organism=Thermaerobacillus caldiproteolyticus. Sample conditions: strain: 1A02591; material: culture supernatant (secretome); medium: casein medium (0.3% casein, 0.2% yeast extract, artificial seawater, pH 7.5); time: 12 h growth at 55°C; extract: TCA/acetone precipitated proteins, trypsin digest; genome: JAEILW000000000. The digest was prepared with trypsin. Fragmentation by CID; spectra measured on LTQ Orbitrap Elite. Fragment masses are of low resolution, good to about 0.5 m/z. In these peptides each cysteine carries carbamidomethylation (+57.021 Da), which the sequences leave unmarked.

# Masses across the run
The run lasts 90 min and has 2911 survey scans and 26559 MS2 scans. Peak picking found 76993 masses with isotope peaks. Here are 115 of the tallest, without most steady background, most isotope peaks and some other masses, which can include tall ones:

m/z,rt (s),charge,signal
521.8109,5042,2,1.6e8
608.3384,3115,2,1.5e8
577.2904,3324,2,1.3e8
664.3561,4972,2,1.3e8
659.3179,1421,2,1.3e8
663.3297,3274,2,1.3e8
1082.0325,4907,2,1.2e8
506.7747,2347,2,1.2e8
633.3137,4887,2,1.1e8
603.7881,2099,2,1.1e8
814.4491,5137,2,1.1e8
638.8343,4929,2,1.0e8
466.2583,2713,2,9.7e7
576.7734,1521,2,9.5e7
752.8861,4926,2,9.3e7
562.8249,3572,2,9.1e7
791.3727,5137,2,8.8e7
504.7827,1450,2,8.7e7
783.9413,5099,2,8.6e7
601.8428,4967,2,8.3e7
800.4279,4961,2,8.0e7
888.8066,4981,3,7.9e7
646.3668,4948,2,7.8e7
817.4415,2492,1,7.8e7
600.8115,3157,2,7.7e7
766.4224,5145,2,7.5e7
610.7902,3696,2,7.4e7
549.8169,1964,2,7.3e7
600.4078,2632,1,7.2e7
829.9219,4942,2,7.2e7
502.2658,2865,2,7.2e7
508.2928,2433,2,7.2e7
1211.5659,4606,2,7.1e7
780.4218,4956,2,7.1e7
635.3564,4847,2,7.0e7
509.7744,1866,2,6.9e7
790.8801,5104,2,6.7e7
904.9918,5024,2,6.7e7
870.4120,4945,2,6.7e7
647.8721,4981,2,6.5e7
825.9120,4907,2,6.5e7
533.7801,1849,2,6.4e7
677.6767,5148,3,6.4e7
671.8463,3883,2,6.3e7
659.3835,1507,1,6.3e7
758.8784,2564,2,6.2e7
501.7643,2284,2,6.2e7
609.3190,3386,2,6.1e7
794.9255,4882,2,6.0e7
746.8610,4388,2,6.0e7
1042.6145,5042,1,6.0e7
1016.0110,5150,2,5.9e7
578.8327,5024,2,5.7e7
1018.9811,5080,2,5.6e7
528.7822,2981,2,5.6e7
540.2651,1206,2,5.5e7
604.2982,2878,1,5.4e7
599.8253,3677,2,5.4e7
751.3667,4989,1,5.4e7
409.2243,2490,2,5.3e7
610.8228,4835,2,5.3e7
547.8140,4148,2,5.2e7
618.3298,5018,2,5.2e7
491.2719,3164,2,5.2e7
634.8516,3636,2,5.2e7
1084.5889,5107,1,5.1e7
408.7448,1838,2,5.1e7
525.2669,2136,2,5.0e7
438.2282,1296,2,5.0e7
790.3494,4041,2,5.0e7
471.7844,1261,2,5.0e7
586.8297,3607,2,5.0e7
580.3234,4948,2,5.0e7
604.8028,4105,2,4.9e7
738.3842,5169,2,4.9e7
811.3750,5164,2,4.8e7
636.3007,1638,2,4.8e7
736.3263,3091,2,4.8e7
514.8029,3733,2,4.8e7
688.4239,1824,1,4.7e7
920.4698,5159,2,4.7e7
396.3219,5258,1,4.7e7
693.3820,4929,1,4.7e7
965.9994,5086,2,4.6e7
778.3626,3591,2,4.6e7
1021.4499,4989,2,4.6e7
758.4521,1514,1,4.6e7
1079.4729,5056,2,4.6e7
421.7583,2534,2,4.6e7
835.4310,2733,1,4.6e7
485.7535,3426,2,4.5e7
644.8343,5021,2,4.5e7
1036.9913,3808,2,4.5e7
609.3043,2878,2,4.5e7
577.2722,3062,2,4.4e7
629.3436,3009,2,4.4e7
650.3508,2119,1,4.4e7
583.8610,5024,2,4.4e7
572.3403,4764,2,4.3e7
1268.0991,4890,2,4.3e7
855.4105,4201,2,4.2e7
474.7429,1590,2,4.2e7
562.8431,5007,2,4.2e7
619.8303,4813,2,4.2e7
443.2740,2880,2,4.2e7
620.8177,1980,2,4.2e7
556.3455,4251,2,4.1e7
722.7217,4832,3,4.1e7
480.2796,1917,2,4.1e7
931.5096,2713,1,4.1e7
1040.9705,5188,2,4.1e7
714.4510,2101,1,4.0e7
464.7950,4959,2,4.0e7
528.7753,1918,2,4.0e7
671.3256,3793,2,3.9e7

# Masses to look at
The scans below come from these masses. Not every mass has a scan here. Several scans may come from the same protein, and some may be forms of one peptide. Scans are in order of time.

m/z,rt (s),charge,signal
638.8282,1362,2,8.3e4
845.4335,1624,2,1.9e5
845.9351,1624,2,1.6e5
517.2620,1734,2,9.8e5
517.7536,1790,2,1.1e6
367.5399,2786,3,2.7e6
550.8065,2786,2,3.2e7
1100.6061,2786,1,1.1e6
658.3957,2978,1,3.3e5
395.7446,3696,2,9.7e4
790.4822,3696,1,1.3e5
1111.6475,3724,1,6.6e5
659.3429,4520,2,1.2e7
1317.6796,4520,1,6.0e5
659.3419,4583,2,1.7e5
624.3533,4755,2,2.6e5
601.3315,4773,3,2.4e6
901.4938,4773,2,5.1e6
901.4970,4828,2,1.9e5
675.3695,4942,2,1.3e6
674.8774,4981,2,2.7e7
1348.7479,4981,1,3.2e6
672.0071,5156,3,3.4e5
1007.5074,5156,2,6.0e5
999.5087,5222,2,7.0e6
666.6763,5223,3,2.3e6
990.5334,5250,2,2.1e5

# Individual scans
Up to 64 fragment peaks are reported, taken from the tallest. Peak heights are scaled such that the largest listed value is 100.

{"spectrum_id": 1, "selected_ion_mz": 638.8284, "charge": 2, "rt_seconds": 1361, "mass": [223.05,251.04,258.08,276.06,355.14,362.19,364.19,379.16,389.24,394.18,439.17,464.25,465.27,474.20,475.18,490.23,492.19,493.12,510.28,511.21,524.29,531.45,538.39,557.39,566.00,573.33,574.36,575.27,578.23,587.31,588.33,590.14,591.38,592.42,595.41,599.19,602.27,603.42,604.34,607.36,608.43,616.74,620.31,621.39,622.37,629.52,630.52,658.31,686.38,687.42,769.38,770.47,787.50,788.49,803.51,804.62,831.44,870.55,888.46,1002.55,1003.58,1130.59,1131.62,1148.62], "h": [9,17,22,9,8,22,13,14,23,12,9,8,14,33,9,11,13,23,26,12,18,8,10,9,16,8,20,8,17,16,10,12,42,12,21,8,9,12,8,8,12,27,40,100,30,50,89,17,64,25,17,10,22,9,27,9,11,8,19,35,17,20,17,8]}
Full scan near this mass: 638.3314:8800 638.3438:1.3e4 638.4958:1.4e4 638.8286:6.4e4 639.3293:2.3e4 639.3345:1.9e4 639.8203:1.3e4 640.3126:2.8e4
What each peak is: y3 (389.24); b4 (474.20); b4 iso1 (475.18); y4 (490.23); y5-H2O (573.33); y5-NH3 (574.36); y5-NH3 iso1 (575.27); b5 (587.31); y5 (591.38); y5 iso1 (592.42); y10++ (595.41); precursor-H2O++ (629.52); b6 (686.38); b6 iso1 (687.42); b7-H2O (769.38); b7-H2O iso1 (770.47); b7 (787.50); b7 iso1 (788.49); y7 (803.51); y7 iso1 (804.62); b8-H2O (870.55); b8 (888.46); b9 (1002.55); b9 iso1 (1003.58); b10 (1130.59); b10 iso1 (1131.62)
Possible sequences:
1) SRDDLVTTNQK (firm)
Protein: Malate dehydrogenase (mdh, A0A7V9Z487, Thermaerobacillus caldiproteolyticus)

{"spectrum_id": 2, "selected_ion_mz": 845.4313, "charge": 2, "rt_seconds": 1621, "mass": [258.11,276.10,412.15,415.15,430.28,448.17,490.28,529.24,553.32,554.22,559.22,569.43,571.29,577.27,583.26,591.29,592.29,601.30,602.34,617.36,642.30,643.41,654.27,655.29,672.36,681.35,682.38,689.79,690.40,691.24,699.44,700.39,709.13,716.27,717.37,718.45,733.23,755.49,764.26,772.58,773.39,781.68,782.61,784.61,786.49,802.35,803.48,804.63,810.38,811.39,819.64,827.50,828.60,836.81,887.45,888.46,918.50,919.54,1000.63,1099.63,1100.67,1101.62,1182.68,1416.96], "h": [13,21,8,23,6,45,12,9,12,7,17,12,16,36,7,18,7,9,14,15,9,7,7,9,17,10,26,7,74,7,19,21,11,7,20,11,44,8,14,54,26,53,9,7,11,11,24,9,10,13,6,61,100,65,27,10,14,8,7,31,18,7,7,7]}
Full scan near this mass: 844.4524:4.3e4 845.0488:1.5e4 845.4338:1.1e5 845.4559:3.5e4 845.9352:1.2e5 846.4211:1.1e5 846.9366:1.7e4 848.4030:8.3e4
Relative to scan 1, this peptide measures about 413.21 Da heavier. The peaks in common include that scan's y4, y5 and y7. Shifted by that mass: that scan's b4 to 887.45 (b8 here), b5 to 1000.63 (b9 here), b6 to 1099.63 (b10 here).
What each peak is: y2-NH3 (258.11); y4 (490.28); y5 (591.29); y5 iso1 (592.29); y6-H2O (672.36); y6 (690.40); y6 iso1 (691.24); y13++ (733.23); y14++ (781.68); y7-NH3 (786.49); y7 (803.48); y7 iso1 (804.63); precursor-H2O++ (836.81); b8 (887.45); b8 iso1 (888.46); y8 (918.50); y8 iso1 (919.54); b9 (1000.63); b10 (1099.63); b10 iso1 (1100.67); b11-H2O (1182.68)
Possible sequences:
1) KPGMSRDDLVTTNQK (firm)
Protein: Malate dehydrogenase (mdh, A0A7V9Z487, Thermaerobacillus caldiproteolyticus)

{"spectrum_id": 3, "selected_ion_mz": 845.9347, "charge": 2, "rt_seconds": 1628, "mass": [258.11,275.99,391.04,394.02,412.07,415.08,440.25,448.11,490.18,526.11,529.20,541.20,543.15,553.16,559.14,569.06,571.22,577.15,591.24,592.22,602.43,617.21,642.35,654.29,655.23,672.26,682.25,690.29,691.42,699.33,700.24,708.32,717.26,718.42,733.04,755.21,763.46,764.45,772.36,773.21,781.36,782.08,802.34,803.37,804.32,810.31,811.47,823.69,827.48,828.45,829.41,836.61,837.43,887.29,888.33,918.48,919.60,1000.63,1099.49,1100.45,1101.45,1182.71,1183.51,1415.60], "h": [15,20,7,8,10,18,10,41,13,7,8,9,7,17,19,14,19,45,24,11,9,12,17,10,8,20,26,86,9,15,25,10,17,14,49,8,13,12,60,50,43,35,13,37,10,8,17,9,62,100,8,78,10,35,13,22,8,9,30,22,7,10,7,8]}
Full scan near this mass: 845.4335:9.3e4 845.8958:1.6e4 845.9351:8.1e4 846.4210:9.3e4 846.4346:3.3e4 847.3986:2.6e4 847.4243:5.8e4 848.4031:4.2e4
What each peak is: y2-NH3 (258.11); y4 (490.18); y5 (591.24); y5 iso1 (592.22); y6-H2O (672.26); y6 (690.29); y6 iso1 (691.42); b13++ (708.32); y13++ (733.04); b7-NH3 (755.21); b7 (772.36); y14++ (781.36); y7 (803.37); y7 iso1 (804.32); precursor-H2O++ (836.61); b8 (887.29); b8 iso1 (888.33); y8 (918.48); y8 iso1 (919.60); b10 (1099.49); b10 iso1 (1100.45); b13 (1415.60)
Possible sequences:
1) KPGMSRDDLVTTNQK as its M+1 isotope (firm)
Protein: Malate dehydrogenase (mdh, A0A7V9Z487, Thermaerobacillus caldiproteolyticus)

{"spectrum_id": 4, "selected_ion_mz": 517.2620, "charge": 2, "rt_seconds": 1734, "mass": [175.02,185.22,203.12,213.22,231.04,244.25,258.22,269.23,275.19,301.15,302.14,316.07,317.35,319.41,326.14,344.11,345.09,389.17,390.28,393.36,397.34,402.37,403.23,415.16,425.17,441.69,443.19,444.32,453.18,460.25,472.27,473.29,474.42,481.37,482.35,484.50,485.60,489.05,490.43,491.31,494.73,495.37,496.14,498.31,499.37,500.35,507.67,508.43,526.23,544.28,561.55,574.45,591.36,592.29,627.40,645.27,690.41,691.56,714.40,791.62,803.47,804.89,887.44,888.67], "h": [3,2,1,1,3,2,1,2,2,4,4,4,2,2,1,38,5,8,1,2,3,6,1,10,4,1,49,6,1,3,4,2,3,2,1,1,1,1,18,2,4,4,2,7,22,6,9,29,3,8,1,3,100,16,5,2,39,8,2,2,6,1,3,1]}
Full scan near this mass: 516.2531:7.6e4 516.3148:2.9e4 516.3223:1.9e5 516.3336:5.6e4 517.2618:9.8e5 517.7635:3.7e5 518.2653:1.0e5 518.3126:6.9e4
Against scan 1, this peptide measures about 243.13 Da lighter. Shared peaks include that scan's y3, y4, y5 and y7. Shifted by that mass: that scan's b4 to 231.04 (b2 here), b5 to 344.11 (b3 here), b6 to 443.19 (b4 here), b7 to 544.28 (b5 here), b10 to 887.44 (b8 here).
What each peak is: b2 (231.04); a3 (316.07); b3 (344.11); y3 (389.17); y3 iso1 (390.28); y7++ (402.37); a4 (415.16); b4-H2O (425.17); b4 (443.19); b4 iso1 (444.32); y4-H2O (472.27); y4 (490.43); y4 iso1 (491.31); precursor-H2O++ (508.43); b5-H2O (526.23); b5 (544.28); y5 (591.36); y5 iso1 (592.29); b6-H2O (627.40); y6 (690.41); y6 iso1 (691.56); y7 (803.47); b8 (887.44)
Possible sequences:
1) DDLVTTNQK (firm)
Protein: Malate dehydrogenase (mdh, A0A7V9Z487, Thermaerobacillus caldiproteolyticus)

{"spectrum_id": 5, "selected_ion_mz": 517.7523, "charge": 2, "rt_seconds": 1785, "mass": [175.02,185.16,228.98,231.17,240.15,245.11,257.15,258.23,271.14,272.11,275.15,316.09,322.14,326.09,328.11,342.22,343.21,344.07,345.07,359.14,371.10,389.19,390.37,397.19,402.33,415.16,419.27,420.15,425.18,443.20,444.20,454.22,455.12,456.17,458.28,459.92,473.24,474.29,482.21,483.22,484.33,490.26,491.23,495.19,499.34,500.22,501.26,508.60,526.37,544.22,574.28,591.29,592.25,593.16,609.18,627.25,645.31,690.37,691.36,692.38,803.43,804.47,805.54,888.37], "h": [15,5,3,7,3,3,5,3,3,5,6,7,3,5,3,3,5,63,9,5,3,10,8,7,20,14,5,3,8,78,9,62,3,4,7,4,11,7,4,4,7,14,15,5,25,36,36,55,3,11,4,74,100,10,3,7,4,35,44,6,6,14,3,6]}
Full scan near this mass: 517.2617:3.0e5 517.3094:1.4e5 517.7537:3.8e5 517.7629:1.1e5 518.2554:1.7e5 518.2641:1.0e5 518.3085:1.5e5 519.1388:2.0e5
Compared with scan 4, this peptide measures about 0.98 Da heavier. Recurring here: scan 4's b2, b3, b4 and b5.
What each peak is: b2 (231.17); y2-H2O (257.15); y2 (275.15); a3 (316.09); b3-H2O (326.09); b3 (344.07); a4 (415.16); b4-H2O (425.18); b4 (443.20); b4 iso1 (444.20); y4-H2O (473.24); y4 (491.23); precursor-H2O++ (508.60); b5 (544.22); y5-H2O (574.28); y5 (592.25); y5 iso1 (593.16); b6-H2O (627.25); b6 (645.31); y6 (691.36); y6 iso1 (692.38); y7 (804.47); y7 iso1 (805.54); b8 (888.37)
Possible sequences:
1) DDLVTTN(deam)QK (firm)
Protein: Malate dehydrogenase (mdh, A0A7V9Z487, Thermaerobacillus caldiproteolyticus)

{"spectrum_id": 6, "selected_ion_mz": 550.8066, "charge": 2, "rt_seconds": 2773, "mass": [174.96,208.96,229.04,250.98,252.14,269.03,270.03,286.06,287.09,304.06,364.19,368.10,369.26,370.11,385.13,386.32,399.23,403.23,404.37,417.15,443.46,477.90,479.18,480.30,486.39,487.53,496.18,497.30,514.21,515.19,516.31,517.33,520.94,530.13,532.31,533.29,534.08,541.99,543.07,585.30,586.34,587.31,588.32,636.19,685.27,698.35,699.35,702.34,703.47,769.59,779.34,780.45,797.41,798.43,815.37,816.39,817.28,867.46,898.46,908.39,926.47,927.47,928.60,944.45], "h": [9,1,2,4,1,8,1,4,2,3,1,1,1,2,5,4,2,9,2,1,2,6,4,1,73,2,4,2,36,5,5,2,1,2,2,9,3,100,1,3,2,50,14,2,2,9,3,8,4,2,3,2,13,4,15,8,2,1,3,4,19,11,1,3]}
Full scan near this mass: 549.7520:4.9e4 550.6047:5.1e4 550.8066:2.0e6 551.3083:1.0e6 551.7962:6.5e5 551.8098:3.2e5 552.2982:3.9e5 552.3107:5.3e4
What each peak is: y1 (174.96); b2-NH3 (269.03); y2 (304.06); y3-H2O (385.13); y3 (403.23); y3 iso1 (404.37); y8++ (486.39); b4-H2O (496.18); b4 (514.21); b4 iso1 (515.19); y4 (516.31); y4 iso1 (517.33); precursor-H2O++ (541.99); b5 (585.30); y5 (587.31); y5 iso1 (588.32); b6 (698.35); b6 iso1 (699.35); y6 (702.34); y6 iso1 (703.47); b7-H2O (779.34); b7 (797.41); y7 (815.37); y7 iso1 (816.39); a8 (898.46); b8-H2O (908.39); b8 (926.47); b8 iso1 (927.47)
Possible sequences:
1) ERLDAIVER (firm)
Protein: Malate dehydrogenase (mdh, A0A7V9Z487, Thermaerobacillus caldiproteolyticus)

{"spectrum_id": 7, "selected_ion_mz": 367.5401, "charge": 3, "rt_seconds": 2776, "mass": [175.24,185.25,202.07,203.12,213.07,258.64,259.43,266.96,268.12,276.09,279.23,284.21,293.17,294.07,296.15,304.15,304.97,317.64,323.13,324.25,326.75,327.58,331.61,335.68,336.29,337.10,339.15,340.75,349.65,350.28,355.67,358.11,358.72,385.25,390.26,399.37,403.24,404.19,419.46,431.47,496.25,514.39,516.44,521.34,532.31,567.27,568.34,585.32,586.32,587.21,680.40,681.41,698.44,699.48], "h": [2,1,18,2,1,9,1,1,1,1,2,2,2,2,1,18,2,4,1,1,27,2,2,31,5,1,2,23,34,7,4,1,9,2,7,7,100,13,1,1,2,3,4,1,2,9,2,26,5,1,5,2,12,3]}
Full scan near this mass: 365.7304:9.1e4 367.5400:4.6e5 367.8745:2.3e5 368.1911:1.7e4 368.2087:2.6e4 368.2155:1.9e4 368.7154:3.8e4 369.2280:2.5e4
Same neutral mass as scan 6, at another charge and at about the same time. Recurring here: scan 6's b4, b5, b6, y2, y3 and y4.
What each peak is: y3++ (202.07); y4++ (258.64); b5++ (293.17); y2 (304.15); b6-H2O++ (340.75); b6++ (349.65); y3 (403.24); y3 iso1 (404.19); b4 (514.39); y4 (516.44); b5-H2O (567.27); b5 (585.32); b5 iso1 (586.32); b6-H2O (680.40); b6-H2O iso1 (681.41); b6 (698.44); b6 iso1 (699.48)
Possible sequences:
1) ERLDAIVER (firm)
Protein: Malate dehydrogenase (mdh, A0A7V9Z487, Thermaerobacillus caldiproteolyticus)

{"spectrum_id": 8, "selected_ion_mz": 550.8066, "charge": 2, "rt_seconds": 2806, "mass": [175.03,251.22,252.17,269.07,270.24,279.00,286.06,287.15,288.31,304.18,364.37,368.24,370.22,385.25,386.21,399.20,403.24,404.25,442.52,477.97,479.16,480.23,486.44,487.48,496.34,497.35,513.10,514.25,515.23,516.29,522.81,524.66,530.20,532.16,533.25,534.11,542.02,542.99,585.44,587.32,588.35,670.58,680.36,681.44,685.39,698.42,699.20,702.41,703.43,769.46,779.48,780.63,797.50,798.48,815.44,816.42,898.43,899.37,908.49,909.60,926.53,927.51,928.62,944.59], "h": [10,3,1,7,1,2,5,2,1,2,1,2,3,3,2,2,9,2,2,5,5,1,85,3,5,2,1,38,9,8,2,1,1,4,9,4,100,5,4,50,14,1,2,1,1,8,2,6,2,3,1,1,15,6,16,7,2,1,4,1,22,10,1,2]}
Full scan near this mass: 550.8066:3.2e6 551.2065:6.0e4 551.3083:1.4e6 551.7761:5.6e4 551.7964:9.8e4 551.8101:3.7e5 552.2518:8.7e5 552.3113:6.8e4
Same precursor as scan 6. The peaks in common include that scan's b8, y1, y2, y3, y5, y6, y7 and y8++.
What each peak is: y1 (175.03); b2-NH3 (269.07); y2 (304.18); y3-H2O (385.25); y3 (403.24); y3 iso1 (404.25); y8++ (486.44); b4-H2O (496.34); b4 (514.25); b4 iso1 (515.23); precursor-H2O++ (542.02); b5 (585.44); y5 (587.32); y5 iso1 (588.35); b6 (698.42); y6 (702.41); y6 iso1 (703.43); a7 (769.46); b7 (797.50); y7 (815.44); y7 iso1 (816.42); b8-H2O (908.49); b8-H2O iso1 (909.60); b8 (926.53); b8 iso1 (927.51)
Possible sequences:
1) ERLDAIVER (firm)
Protein: Malate dehydrogenase (mdh, A0A7V9Z487, Thermaerobacillus caldiproteolyticus)

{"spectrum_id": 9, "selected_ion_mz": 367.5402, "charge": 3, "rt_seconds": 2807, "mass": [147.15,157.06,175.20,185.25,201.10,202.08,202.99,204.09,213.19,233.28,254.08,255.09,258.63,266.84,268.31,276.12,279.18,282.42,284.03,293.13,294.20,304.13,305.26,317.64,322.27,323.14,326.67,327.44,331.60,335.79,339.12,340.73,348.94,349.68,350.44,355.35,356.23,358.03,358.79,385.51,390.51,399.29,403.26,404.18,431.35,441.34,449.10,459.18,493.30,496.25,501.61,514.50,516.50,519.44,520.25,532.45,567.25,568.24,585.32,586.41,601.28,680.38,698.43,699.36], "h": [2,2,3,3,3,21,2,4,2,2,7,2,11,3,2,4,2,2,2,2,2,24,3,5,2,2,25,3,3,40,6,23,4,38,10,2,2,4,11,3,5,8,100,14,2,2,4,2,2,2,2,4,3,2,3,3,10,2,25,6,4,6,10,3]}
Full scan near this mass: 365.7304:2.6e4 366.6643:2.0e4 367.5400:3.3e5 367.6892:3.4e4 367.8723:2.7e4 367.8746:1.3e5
The same neutral mass as scan 6, at another charge. Recurring here: that scan's b5, b6, y1, y2 and y3.
What each peak is: y1 (175.20); y3++ (202.08); y4++ (258.63); y2 (304.13); b6-H2O++ (340.73); b6++ (349.68); y3 (403.26); y3 iso1 (404.18); b5-H2O (567.25); b5-H2O iso1 (568.24); b5 (585.32); b5 iso1 (586.41); b6-H2O (680.38); b6 (698.43); b6 iso1 (699.36)
Possible sequences:
1) ERLDAIVER (firm)
Protein: Malate dehydrogenase (mdh, A0A7V9Z487, Thermaerobacillus caldiproteolyticus)

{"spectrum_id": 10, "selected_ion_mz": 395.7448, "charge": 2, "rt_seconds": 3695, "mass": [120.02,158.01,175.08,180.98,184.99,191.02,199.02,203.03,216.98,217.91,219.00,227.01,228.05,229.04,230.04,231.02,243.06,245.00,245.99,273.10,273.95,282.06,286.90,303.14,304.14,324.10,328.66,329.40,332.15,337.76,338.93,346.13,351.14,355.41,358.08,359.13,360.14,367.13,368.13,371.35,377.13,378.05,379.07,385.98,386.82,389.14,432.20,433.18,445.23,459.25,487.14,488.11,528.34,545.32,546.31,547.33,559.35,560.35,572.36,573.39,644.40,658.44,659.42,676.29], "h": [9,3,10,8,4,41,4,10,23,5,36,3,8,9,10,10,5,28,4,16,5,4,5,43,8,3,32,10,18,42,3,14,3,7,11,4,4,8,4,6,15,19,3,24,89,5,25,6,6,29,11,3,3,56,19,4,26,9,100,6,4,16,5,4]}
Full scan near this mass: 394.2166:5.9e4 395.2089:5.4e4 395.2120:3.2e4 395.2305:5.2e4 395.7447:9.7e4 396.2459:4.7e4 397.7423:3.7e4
What each peak is: imm(F) (120.02); a2 (191.02); b2 (219.00); y4++ (230.04); b3 (332.15); y3 (346.13); y6++ (360.14); precursor-H2O++ (386.82); b4 (445.23); y4 (459.25); y5 (572.36); y5 iso1 (573.39); b6 (644.40)
Possible sequences:
1) AFLLAQK (good)
Protein: Malate dehydrogenase (mdh, A0A7V9Z487, Thermaerobacillus caldiproteolyticus)

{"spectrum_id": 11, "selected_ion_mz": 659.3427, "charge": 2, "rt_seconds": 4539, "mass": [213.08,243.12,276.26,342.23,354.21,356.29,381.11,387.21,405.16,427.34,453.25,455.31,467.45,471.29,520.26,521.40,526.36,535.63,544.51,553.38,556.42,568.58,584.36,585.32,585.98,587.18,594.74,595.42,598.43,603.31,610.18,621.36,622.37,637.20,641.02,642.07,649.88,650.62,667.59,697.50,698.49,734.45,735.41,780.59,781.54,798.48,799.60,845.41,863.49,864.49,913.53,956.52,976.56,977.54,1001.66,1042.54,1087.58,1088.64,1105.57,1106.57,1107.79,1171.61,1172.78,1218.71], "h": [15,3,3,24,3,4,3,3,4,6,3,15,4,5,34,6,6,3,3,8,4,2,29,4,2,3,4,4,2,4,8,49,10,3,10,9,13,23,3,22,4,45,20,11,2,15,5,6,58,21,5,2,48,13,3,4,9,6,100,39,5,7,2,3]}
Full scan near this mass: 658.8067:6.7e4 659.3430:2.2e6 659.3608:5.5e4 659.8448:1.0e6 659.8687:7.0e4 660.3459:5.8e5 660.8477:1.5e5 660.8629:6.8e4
What each peak is: b2 (213.08); y2 (276.26); b3 (342.23); y3-H2O (387.21); y3 (405.16); a4 (427.34); b4 (455.31); y4 (520.26); y4 iso1 (521.40); y9++ (553.38); a5 (556.42); b5 (584.36); b5 iso1 (585.32); y5-H2O (603.31); y5 (621.36); y5 iso1 (622.37); precursor-H2O++ (650.62); b6 (697.50); b6 iso1 (698.49); y6 (734.45); y6 iso1 (735.41); b7-H2O (780.59); b7-H2O iso1 (781.54); b7 (798.48); b7 iso1 (799.60); y7-H2O (845.41); y7 (863.49); y7 iso1 (864.49); b8 (913.53); y8 (976.56); y8 iso1 (977.54); b9 (1042.54); y9-H2O (1087.58); y9 (1105.57); y9 iso1 (1106.57); b10 (1171.61); b10 iso1 (1172.78); y10 (1218.71)
Possible sequences:
1) VIELELTDEEK (firm)
Protein: Malate dehydrogenase (mdh, A0A7V9Z487, Thermaerobacillus caldiproteolyticus)

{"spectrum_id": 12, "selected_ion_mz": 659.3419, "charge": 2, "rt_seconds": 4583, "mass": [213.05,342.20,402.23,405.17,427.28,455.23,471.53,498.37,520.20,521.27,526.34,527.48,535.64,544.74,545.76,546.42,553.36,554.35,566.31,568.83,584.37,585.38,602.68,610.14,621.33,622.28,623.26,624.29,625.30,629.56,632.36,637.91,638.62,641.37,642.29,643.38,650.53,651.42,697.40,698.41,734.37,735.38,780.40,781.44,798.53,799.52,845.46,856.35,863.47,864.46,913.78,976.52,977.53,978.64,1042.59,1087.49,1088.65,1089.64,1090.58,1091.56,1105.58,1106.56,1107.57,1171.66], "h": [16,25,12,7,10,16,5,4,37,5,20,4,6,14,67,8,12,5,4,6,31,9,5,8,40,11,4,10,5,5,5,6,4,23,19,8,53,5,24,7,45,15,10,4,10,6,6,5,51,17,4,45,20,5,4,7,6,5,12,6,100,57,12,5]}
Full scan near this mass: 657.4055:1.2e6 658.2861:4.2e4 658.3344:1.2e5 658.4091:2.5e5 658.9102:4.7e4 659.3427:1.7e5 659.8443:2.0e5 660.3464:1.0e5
Same precursor as scan 11. The peaks in common include that scan's y3, y4, y5, y6, y7, y8, y9 and y9++.
What each peak is: b2 (213.05); b3 (342.20); y3 (405.17); a4 (427.28); b4 (455.23); y4 (520.20); y4 iso1 (521.27); y9++ (553.36); b5-H2O (566.31); b5 (584.37); b5 iso1 (585.38); y5 (621.33); y5 iso1 (622.28); precursor-H2O++ (650.53); b6 (697.40); b6 iso1 (698.41); y6 (734.37); y6 iso1 (735.38); b7-H2O (780.40); b7-H2O iso1 (781.44); b7 (798.53); b7 iso1 (799.52); y7-H2O (845.46); y7 (863.47); y7 iso1 (864.46); y8 (976.52); y8 iso1 (977.53); b9 (1042.59); y9-H2O (1087.49); y9-H2O iso1 (1088.65); y9 (1105.58); y9 iso1 (1106.56); b10 (1171.66)
Possible sequences:
1) VIELELTDEEK (firm)
Protein: Malate dehydrogenase (mdh, A0A7V9Z487, Thermaerobacillus caldiproteolyticus)

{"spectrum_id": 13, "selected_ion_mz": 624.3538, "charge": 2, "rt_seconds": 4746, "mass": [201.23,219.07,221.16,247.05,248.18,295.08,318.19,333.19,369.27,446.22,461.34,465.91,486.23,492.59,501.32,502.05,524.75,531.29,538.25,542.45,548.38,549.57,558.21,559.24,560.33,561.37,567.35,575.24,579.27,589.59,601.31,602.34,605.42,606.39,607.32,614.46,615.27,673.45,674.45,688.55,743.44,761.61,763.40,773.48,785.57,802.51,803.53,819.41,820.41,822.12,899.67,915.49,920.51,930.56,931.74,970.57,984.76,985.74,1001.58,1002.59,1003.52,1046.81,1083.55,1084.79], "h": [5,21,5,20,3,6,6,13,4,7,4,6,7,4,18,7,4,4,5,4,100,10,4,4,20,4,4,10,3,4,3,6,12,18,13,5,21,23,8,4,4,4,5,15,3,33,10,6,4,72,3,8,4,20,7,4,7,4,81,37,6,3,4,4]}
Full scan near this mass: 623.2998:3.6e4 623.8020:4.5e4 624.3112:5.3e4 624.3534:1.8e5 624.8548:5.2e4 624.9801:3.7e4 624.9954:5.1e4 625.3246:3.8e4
What each peak is: a2 (219.07); b2 (247.05); b3 (318.19); y3 (333.19); y8++ (465.91); y9++ (501.32); b5-NH3 (558.21); y5 (560.33); y5 iso1 (561.37); b5 (575.24); precursor-H2O++ (615.27); y6 (673.45); y6 iso1 (674.45); y7 (802.51); y7 iso1 (803.53); b8 (915.49); y8 (930.56); y8 iso1 (931.74); y9 (1001.58)
Possible sequences:
1) FVAQELNLSVK (firm)
Protein: Malate dehydrogenase (mdh, A0A7V9Z487, Thermaerobacillus caldiproteolyticus)

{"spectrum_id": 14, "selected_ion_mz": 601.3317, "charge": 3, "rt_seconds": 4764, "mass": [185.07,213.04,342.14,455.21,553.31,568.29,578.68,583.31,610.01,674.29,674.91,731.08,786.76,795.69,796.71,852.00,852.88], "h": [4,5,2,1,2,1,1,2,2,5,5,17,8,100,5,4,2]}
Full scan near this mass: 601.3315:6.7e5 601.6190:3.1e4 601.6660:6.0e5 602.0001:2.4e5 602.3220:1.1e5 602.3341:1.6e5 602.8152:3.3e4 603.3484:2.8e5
Against scan 11, the neutral mass is about 484.30 Da heavier. Recurring here: that scan's b2, b3 and b4. Shifted by that mass, divided by the ion's charge: scan 11's y9++ to 795.69 (y14++ here).
What each peak is: a2 (185.07); b2 (213.04); b3 (342.14); b4 (455.21); y10++ (553.31); y12++ (674.29); y13++ (731.08); y14++ (795.69); y15++ (852.00)
Possible sequences:
1) VIELELTDEEKTALAK (good)
Protein: Malate dehydrogenase (mdh, A0A7V9Z487, Thermaerobacillus caldiproteolyticus)

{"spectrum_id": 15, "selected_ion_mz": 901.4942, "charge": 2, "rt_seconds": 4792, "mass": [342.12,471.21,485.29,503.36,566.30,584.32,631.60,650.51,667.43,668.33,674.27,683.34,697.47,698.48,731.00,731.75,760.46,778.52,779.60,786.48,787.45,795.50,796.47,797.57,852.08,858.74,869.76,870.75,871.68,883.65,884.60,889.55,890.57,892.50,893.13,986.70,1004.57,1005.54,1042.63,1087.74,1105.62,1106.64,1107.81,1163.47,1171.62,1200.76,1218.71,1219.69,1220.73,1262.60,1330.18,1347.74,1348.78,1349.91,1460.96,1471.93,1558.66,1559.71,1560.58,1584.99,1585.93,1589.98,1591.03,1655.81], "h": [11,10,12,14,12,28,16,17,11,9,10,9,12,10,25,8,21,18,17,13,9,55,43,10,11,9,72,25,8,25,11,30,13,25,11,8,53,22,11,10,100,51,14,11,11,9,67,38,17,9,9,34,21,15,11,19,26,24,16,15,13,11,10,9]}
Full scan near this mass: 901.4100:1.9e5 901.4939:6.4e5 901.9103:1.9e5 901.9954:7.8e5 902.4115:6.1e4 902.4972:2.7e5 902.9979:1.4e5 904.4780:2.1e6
Same neutral mass as scan 14, at another charge and at about the same time. Recurring here: scan 14's b3, y13++, y14++ and y15++.
What each peak is: b3 (342.12); y5 (503.36); b5-H2O (566.30); b5 (584.32); y6 (631.60); b11++ (650.51); b6 (697.47); y13++ (731.00); y7 (760.46); y14++ (795.50); y15++ (852.08); y8 (889.55); y8 iso1 (890.57); precursor-H2O++ (892.50); y9 (1004.57); y9 iso1 (1005.54); b9 (1042.63); y10 (1105.62); y10 iso1 (1106.64); b10 (1171.62); y11 (1218.71); y11 iso1 (1219.69); y12 (1347.74); y12 iso1 (1348.78); y13 (1460.96); b13 (1471.93); b14 (1584.99); b14 iso1 (1585.93); y14 (1589.98); y14 iso1 (1591.03); b15 (1655.81)
Possible sequences:
1) VIELELTDEEKTALAK (firm)
Protein: Malate dehydrogenase (mdh, A0A7V9Z487, Thermaerobacillus caldiproteolyticus)

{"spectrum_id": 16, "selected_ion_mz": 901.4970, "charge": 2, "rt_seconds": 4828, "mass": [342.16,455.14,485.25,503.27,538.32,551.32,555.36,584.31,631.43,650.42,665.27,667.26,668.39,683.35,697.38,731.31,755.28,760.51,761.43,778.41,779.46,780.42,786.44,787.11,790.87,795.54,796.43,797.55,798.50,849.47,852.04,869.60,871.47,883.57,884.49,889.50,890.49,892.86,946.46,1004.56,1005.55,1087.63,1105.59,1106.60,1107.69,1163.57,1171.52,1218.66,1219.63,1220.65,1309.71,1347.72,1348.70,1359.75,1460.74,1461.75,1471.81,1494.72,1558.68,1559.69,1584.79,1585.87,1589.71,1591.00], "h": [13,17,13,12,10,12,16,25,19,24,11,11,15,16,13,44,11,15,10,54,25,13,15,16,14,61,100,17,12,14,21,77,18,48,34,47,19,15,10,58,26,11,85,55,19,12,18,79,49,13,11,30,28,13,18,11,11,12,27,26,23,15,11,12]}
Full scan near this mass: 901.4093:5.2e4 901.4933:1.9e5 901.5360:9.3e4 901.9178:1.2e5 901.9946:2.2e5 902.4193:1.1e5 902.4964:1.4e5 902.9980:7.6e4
Same precursor as scan 15. The peaks in common include scan 15's y10, y11, y12, y13, y13++, y14, y14++ and y15++.
What each peak is: b3 (342.16); b4 (455.14); y5 (503.27); b5 (584.31); y6 (631.43); b11++ (650.42); b6 (697.38); y13++ (731.31); y7 (760.51); y14++ (795.54); b7 (798.50); y15++ (852.04); y8-H2O (871.47); y8 (889.50); y8 iso1 (890.49); y9 (1004.56); y9 iso1 (1005.55); y10 (1105.59); y10 iso1 (1106.60); b10 (1171.52); y11 (1218.66); y11 iso1 (1219.63); y12 (1347.72); y12 iso1 (1348.70); y13 (1460.74); y13 iso1 (1461.75); b13 (1471.81); b14 (1584.79); b14 iso1 (1585.87); y14 (1589.71)
Possible sequences:
1) VIELELTDEEKTALAK (firm)
Protein: Malate dehydrogenase (mdh, A0A7V9Z487, Thermaerobacillus caldiproteolyticus)

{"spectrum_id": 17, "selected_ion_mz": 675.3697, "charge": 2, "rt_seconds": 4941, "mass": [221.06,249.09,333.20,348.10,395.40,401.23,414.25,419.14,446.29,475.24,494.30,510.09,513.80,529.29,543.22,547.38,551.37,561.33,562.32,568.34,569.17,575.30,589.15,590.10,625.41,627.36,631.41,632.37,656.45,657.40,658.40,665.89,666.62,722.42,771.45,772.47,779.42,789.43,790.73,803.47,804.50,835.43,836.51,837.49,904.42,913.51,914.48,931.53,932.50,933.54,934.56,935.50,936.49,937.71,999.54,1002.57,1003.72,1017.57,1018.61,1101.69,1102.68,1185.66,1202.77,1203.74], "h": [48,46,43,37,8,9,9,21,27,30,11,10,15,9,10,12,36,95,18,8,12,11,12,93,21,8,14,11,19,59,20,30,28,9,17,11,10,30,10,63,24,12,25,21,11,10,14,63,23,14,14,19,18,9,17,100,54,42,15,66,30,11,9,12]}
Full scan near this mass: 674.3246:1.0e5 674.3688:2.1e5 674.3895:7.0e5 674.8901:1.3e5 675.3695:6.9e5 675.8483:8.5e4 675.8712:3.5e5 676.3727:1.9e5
What each peak is: a2 (221.06); b2 (249.09); y3 (333.20); b3 (348.10); b4-H2O (401.23); b4 (419.14); y4 (446.29); b5-H2O (529.29); b5 (547.38); y10++ (551.37); y5 (561.33); y5 iso1 (562.32); y6-H2O (656.45); y6-NH3 (657.40); y6-NH3 iso1 (658.40); precursor-H2O++ (666.62); b7-H2O (771.45); b7-H2O iso1 (772.47); b7 (789.43); y7 (803.47); y7 iso1 (804.50); b8 (904.42); y8-H2O (913.51); y8-NH3 (914.48); y8 (931.53); y8 iso1 (932.50); b9-H2O (999.54); y9 (1002.57); y9 iso1 (1003.72); b9 (1017.57); b9 iso1 (1018.61); y10 (1101.69); y10 iso1 (1102.68); b11-H2O (1185.66); b11 (1203.74)
Possible sequences:
1) TFVAQELN(deam)LSVK (firm)
Protein: Malate dehydrogenase (mdh, A0A7V9Z487, Thermaerobacillus caldiproteolyticus)

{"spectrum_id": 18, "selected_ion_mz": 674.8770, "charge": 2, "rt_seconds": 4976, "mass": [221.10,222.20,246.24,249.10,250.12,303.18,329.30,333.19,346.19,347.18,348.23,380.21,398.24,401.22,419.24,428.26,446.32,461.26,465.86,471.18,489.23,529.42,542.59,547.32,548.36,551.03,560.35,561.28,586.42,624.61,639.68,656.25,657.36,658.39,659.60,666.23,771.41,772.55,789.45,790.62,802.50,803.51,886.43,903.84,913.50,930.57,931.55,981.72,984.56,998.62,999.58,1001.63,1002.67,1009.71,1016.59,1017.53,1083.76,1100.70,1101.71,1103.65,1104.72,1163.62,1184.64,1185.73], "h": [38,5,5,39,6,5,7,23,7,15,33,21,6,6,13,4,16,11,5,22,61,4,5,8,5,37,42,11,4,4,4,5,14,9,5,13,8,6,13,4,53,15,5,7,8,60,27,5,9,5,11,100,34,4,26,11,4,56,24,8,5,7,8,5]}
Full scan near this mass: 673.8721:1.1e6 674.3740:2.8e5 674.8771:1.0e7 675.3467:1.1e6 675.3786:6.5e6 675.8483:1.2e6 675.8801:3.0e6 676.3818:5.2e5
Against scan 17, the neutral mass is about 0.99 Da lighter. The peaks in common include scan 17's b2, b3, b4, b5, b7, y3, y4 and y10++.
What each peak is: a2 (221.10); y2 (246.24); b2 (249.10); y3 (333.19); b3 (348.23); b4-H2O (401.22); b4 (419.24); y4-H2O (428.26); y4 (446.32); y8++ (465.86); b5-H2O (529.42); b5 (547.32); y10++ (551.03); y5 (560.35); y5 iso1 (561.28); y11++ (624.61); precursor-H2O++ (666.23); b7-H2O (771.41); b7 (789.45); b7 iso1 (790.62); y7 (802.50); y7 iso1 (803.51); b8-NH3 (886.43); y8-NH3 (913.50); y8 (930.57); y8 iso1 (931.55); y9-NH3 (984.56); b9-H2O (998.62); b9-NH3 (999.58); y9 (1001.63); y9 iso1 (1002.67); b9 (1016.59); b9 iso1 (1017.53); y10 (1100.70); y10 iso1 (1101.71); b10 (1103.65); b10 iso1 (1104.72); b11-H2O (1184.64)
Possible sequences:
1) TFVAQELNLSVK (firm)
Protein: Malate dehydrogenase (mdh, A0A7V9Z487, Thermaerobacillus caldiproteolyticus)

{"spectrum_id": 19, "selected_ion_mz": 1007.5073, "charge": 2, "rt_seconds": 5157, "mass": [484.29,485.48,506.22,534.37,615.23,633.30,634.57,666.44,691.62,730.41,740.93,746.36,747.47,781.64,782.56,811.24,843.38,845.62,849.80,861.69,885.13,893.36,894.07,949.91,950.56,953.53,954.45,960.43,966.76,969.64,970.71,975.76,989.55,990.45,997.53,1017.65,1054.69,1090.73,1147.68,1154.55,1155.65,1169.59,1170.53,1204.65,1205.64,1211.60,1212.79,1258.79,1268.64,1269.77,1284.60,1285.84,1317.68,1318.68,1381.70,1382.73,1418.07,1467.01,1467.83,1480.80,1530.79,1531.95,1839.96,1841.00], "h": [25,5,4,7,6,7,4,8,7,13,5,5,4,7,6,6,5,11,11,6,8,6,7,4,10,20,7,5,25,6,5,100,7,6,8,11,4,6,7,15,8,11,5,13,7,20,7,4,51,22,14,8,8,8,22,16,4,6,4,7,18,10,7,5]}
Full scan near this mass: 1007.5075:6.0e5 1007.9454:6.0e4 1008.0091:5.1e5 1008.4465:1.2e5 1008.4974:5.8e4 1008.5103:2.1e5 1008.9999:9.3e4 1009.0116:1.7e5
What each peak is: y4 (484.29); y4 iso1 (485.48); a5 (506.22); b5 (534.37); b6-H2O (615.23); b6 (633.30); y13++ (691.62); y6 (730.41); y14++ (740.93); b7 (746.36); y7 (845.62); y8 (960.43); b10 (997.53); y9 (1017.65); b11 (1054.69); y10 (1154.55); y10 iso1 (1155.65); b12 (1169.59); b12 iso1 (1170.53); y11 (1211.60); y11 iso1 (1212.79); y12 (1268.64); y12 iso1 (1269.77); b13 (1284.60); y13 (1381.70); y13 iso1 (1382.73); y14 (1480.80); b15 (1530.79); b15 iso1 (1531.95); b18 (1839.96); b18 iso1 (1841.00)
Possible sequences:
1) DITGFVLGGHGDDM(ox)VPLVR (firm)
Protein: Malate dehydrogenase (mdh, A0A7V9Z487, Thermaerobacillus caldiproteolyticus)

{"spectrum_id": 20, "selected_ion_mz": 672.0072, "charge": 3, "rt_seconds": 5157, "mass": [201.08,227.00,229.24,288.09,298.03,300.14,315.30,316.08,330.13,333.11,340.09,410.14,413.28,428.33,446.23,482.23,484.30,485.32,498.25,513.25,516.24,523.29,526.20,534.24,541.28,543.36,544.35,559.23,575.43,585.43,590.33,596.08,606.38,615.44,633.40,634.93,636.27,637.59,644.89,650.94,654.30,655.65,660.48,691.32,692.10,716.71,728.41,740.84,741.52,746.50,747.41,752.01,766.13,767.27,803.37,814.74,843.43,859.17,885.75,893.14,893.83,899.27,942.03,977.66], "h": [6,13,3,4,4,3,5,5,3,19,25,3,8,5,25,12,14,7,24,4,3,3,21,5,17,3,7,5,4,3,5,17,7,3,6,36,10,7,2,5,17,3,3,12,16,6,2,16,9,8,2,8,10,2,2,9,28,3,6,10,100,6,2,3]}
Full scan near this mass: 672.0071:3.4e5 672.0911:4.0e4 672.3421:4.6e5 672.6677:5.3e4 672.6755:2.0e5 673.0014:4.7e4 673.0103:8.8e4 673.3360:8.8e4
Same neutral mass as scan 19, in a different charge state and at about the same time. Recurring here: that scan's b5, b6, b7, y4, y13++ and y14++.
What each peak is: a2 (201.08); b2 (229.24); b3 (330.13); y4 (484.30); b5-H2O (516.24); b5 (534.24); b12++ (585.43); y17+++ (596.08); y11++ (606.38); b6 (633.40); y12++ (634.93); y13++ (691.32); b7-H2O (728.41); y14++ (740.84); b7 (746.50); b7 iso1 (747.41); b15++ (766.13); b8 (803.37); y15++ or b16++ (814.74); y16++ (843.43); y17++ (893.83)
Possible sequences:
1) DITGFVLGGHGDDM(ox)VPLVR (firm)
Protein: Malate dehydrogenase (mdh, A0A7V9Z487, Thermaerobacillus caldiproteolyticus)

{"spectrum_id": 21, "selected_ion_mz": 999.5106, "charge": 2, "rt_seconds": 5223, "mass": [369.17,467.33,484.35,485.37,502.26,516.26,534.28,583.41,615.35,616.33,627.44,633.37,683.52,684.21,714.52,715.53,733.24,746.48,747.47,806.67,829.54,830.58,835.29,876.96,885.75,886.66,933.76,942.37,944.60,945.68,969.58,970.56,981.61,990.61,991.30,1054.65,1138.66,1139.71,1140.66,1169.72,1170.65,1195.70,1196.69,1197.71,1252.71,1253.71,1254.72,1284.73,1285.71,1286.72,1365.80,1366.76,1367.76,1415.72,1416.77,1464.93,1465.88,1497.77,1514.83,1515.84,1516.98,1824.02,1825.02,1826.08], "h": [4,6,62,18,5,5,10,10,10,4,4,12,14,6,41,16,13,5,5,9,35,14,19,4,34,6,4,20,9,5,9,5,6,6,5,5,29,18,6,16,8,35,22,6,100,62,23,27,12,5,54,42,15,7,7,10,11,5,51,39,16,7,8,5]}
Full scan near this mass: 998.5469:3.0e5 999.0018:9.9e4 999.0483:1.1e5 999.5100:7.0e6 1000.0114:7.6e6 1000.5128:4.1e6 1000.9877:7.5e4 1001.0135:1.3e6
Relative to scan 20, this peptide measures about 15.99 Da lighter. Shared peaks include scan 20's b5, b6, b7 and y4. Shifted by that mass, divided by the ion's charge: scan 20's y13++ to 683.52, y14++ to 733.24, y16++ to 835.29, y17++ to 885.75.
What each peak is: y4-NH3 (467.33); y4 (484.35); y4 iso1 (485.37); b5-H2O (516.26); b5 (534.28); y5 (583.41); b6-H2O (615.35); b6-H2O iso1 (616.33); b6 (633.37); y13++ (683.52); y6 (714.52); y6 iso1 (715.53); y14++ (733.24); b7 (746.48); y15++ or b16++ (806.67); y7 (829.54); y7 iso1 (830.58); y16++ (835.29); y17++ (885.75); y18++ (942.37); y8 (944.60); y8 iso1 (945.68); a10 (969.58); precursor-H2O++ (990.61); b11 (1054.65); y10 (1138.66); y10 iso1 (1139.71); b12 (1169.72); b12 iso1 (1170.65); y11 (1195.70); y11 iso1 (1196.69); y12 (1252.71); y12 iso1 (1253.71); b13 (1284.73); b13 iso1 (1285.71); y13 (1365.80); y13 iso1 (1366.76); b14 (1415.72); b14 iso1 (1416.77); y14 (1464.93); b15-NH3 (1497.77); b15 (1514.83); b15 iso1 (1515.84); b18 (1824.02); b18 iso1 (1825.02)
Possible sequences:
1) DITGFVLGGHGDDMVPLVR (firm)
Protein: Malate dehydrogenase (mdh, A0A7V9Z487, Thermaerobacillus caldiproteolyticus)

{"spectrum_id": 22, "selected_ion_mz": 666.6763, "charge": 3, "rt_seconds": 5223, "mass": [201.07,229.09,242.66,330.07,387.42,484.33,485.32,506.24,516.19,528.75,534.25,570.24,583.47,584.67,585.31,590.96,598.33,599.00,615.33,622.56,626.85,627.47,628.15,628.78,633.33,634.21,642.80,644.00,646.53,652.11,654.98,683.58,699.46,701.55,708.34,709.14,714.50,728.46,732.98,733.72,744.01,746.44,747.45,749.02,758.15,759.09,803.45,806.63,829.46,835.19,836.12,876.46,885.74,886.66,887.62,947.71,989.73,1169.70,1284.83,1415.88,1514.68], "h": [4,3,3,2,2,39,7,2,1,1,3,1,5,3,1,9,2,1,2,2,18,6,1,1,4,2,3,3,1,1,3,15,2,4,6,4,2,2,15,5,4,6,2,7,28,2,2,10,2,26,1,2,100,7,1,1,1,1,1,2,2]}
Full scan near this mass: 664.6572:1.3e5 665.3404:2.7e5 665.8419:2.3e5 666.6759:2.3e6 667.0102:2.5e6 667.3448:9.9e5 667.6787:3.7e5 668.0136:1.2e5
The same neutral mass as scan 21, at another charge and at about the same time. Recurring here: scan 21's b15, y4, y5, y7, y13++, y14++, y16++ and y17++.
What each peak is: a2 (201.07); b2 (229.09); y4++ (242.66); b3 (330.07); y4 (484.33); y4 iso1 (485.32); b5 (534.25); y5 (583.47); y17+++ (590.96); y11++ (598.33); b6-H2O (615.33); y12++ (626.85); b6 (633.33); b13++ (642.80); y13++ (683.58); b14++ (708.34); y14++ (732.98); b7 (746.44); b7 iso1 (747.45); b15-H2O++ (749.02); b15++ (758.15); b8 (803.45); y15++ or b16++ (806.63); y7 (829.46); y16++ (835.19); y17++ (885.74); b15 (1514.68)
Possible sequences:
1) DITGFVLGGHGDDMVPLVR (firm)
Protein: Malate dehydrogenase (mdh, A0A7V9Z487, Thermaerobacillus caldiproteolyticus)

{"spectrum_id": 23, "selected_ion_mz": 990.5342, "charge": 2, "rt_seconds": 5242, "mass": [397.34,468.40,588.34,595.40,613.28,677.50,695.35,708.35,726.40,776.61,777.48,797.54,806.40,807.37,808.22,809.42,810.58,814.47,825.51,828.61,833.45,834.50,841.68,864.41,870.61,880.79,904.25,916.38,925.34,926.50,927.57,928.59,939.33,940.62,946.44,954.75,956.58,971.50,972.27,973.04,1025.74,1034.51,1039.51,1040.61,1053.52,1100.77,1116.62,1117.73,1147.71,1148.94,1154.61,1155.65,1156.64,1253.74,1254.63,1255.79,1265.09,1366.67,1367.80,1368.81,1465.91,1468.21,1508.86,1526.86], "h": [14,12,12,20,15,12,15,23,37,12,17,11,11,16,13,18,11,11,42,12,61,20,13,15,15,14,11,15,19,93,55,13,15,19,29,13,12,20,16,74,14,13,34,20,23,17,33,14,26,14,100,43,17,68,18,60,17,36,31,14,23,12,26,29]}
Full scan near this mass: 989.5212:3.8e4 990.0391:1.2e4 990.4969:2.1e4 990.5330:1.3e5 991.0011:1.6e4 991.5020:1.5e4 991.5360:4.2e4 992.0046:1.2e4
What each peak is: y5 (588.34); b6-H2O (595.40); b6 (613.28); b7-H2O (708.35); b7 (726.40); a8 (797.54); b8-H2O (807.37); b8 (825.51); y8 (926.50); y8 iso1 (927.57); b9 (940.62); y9 (1039.51); y9 iso1 (1040.61); b10 (1053.52); y10 (1154.61); y10 iso1 (1155.65); y11 (1253.74); y11 iso1 (1254.63); y12 (1366.67); y12 iso1 (1367.80); y13 (1465.91)
Possible sequences:
1) ELGDVVLVDIPQLENPTK as its M+1 isotope (good)
Protein: Malate dehydrogenase (mdh, A0A7V9Z487, Thermaerobacillus caldiproteolyticus)

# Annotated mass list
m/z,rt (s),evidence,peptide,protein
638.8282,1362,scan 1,SRDDLVTTNQK,mdh
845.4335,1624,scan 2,KPGMSRDDLVTTNQK,mdh
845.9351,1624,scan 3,KPGMSRDDLVTTNQK as its M+1 isotope,mdh
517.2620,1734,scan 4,DDLVTTNQK,mdh
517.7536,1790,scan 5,DDLVTTN(deam)QK,mdh
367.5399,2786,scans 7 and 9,ERLDAIVER,mdh
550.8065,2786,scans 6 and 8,ERLDAIVER,mdh
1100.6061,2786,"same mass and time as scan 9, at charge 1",ERLDAIVER,mdh
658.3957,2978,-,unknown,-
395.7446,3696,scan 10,AFLLAQK,mdh
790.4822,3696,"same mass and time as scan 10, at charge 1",AFLLAQK,mdh
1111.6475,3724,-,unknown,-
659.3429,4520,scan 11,VIELELTDEEK,mdh
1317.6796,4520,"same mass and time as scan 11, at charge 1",VIELELTDEEK,mdh
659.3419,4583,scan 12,VIELELTDEEK,mdh
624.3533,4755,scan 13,FVAQELNLSVK,mdh
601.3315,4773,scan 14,VIELELTDEEKTALAK,mdh
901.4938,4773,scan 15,VIELELTDEEKTALAK,mdh
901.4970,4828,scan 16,VIELELTDEEKTALAK,mdh
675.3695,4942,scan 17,TFVAQELN(deam)LSVK,mdh
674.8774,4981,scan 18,TFVAQELNLSVK,mdh
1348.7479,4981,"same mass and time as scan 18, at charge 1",TFVAQELNLSVK,mdh
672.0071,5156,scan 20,DITGFVLGGHGDDM(ox)VPLVR,mdh
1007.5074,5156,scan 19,DITGFVLGGHGDDM(ox)VPLVR,mdh
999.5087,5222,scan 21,DITGFVLGGHGDDMVPLVR,mdh
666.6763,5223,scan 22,DITGFVLGGHGDDMVPLVR,mdh
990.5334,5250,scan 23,ELGDVVLVDIPQLENPTK as its M+1 isotope,mdh

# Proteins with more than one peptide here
- Scans 1, 2, 3, 4, 5, 6, 7, 8, 9, 10, 11, 12, 13, 14, 15, 16, 17, 18, 19, 20, 21, 22 and 23: 11 peptides of Malate dehydrogenase (mdh, A0A7V9Z487, Thermaerobacillus caldiproteolyticus). These scans cover residues 21-45, 88-102, 159-189, 205-213 and 284-299 of its 312 residues.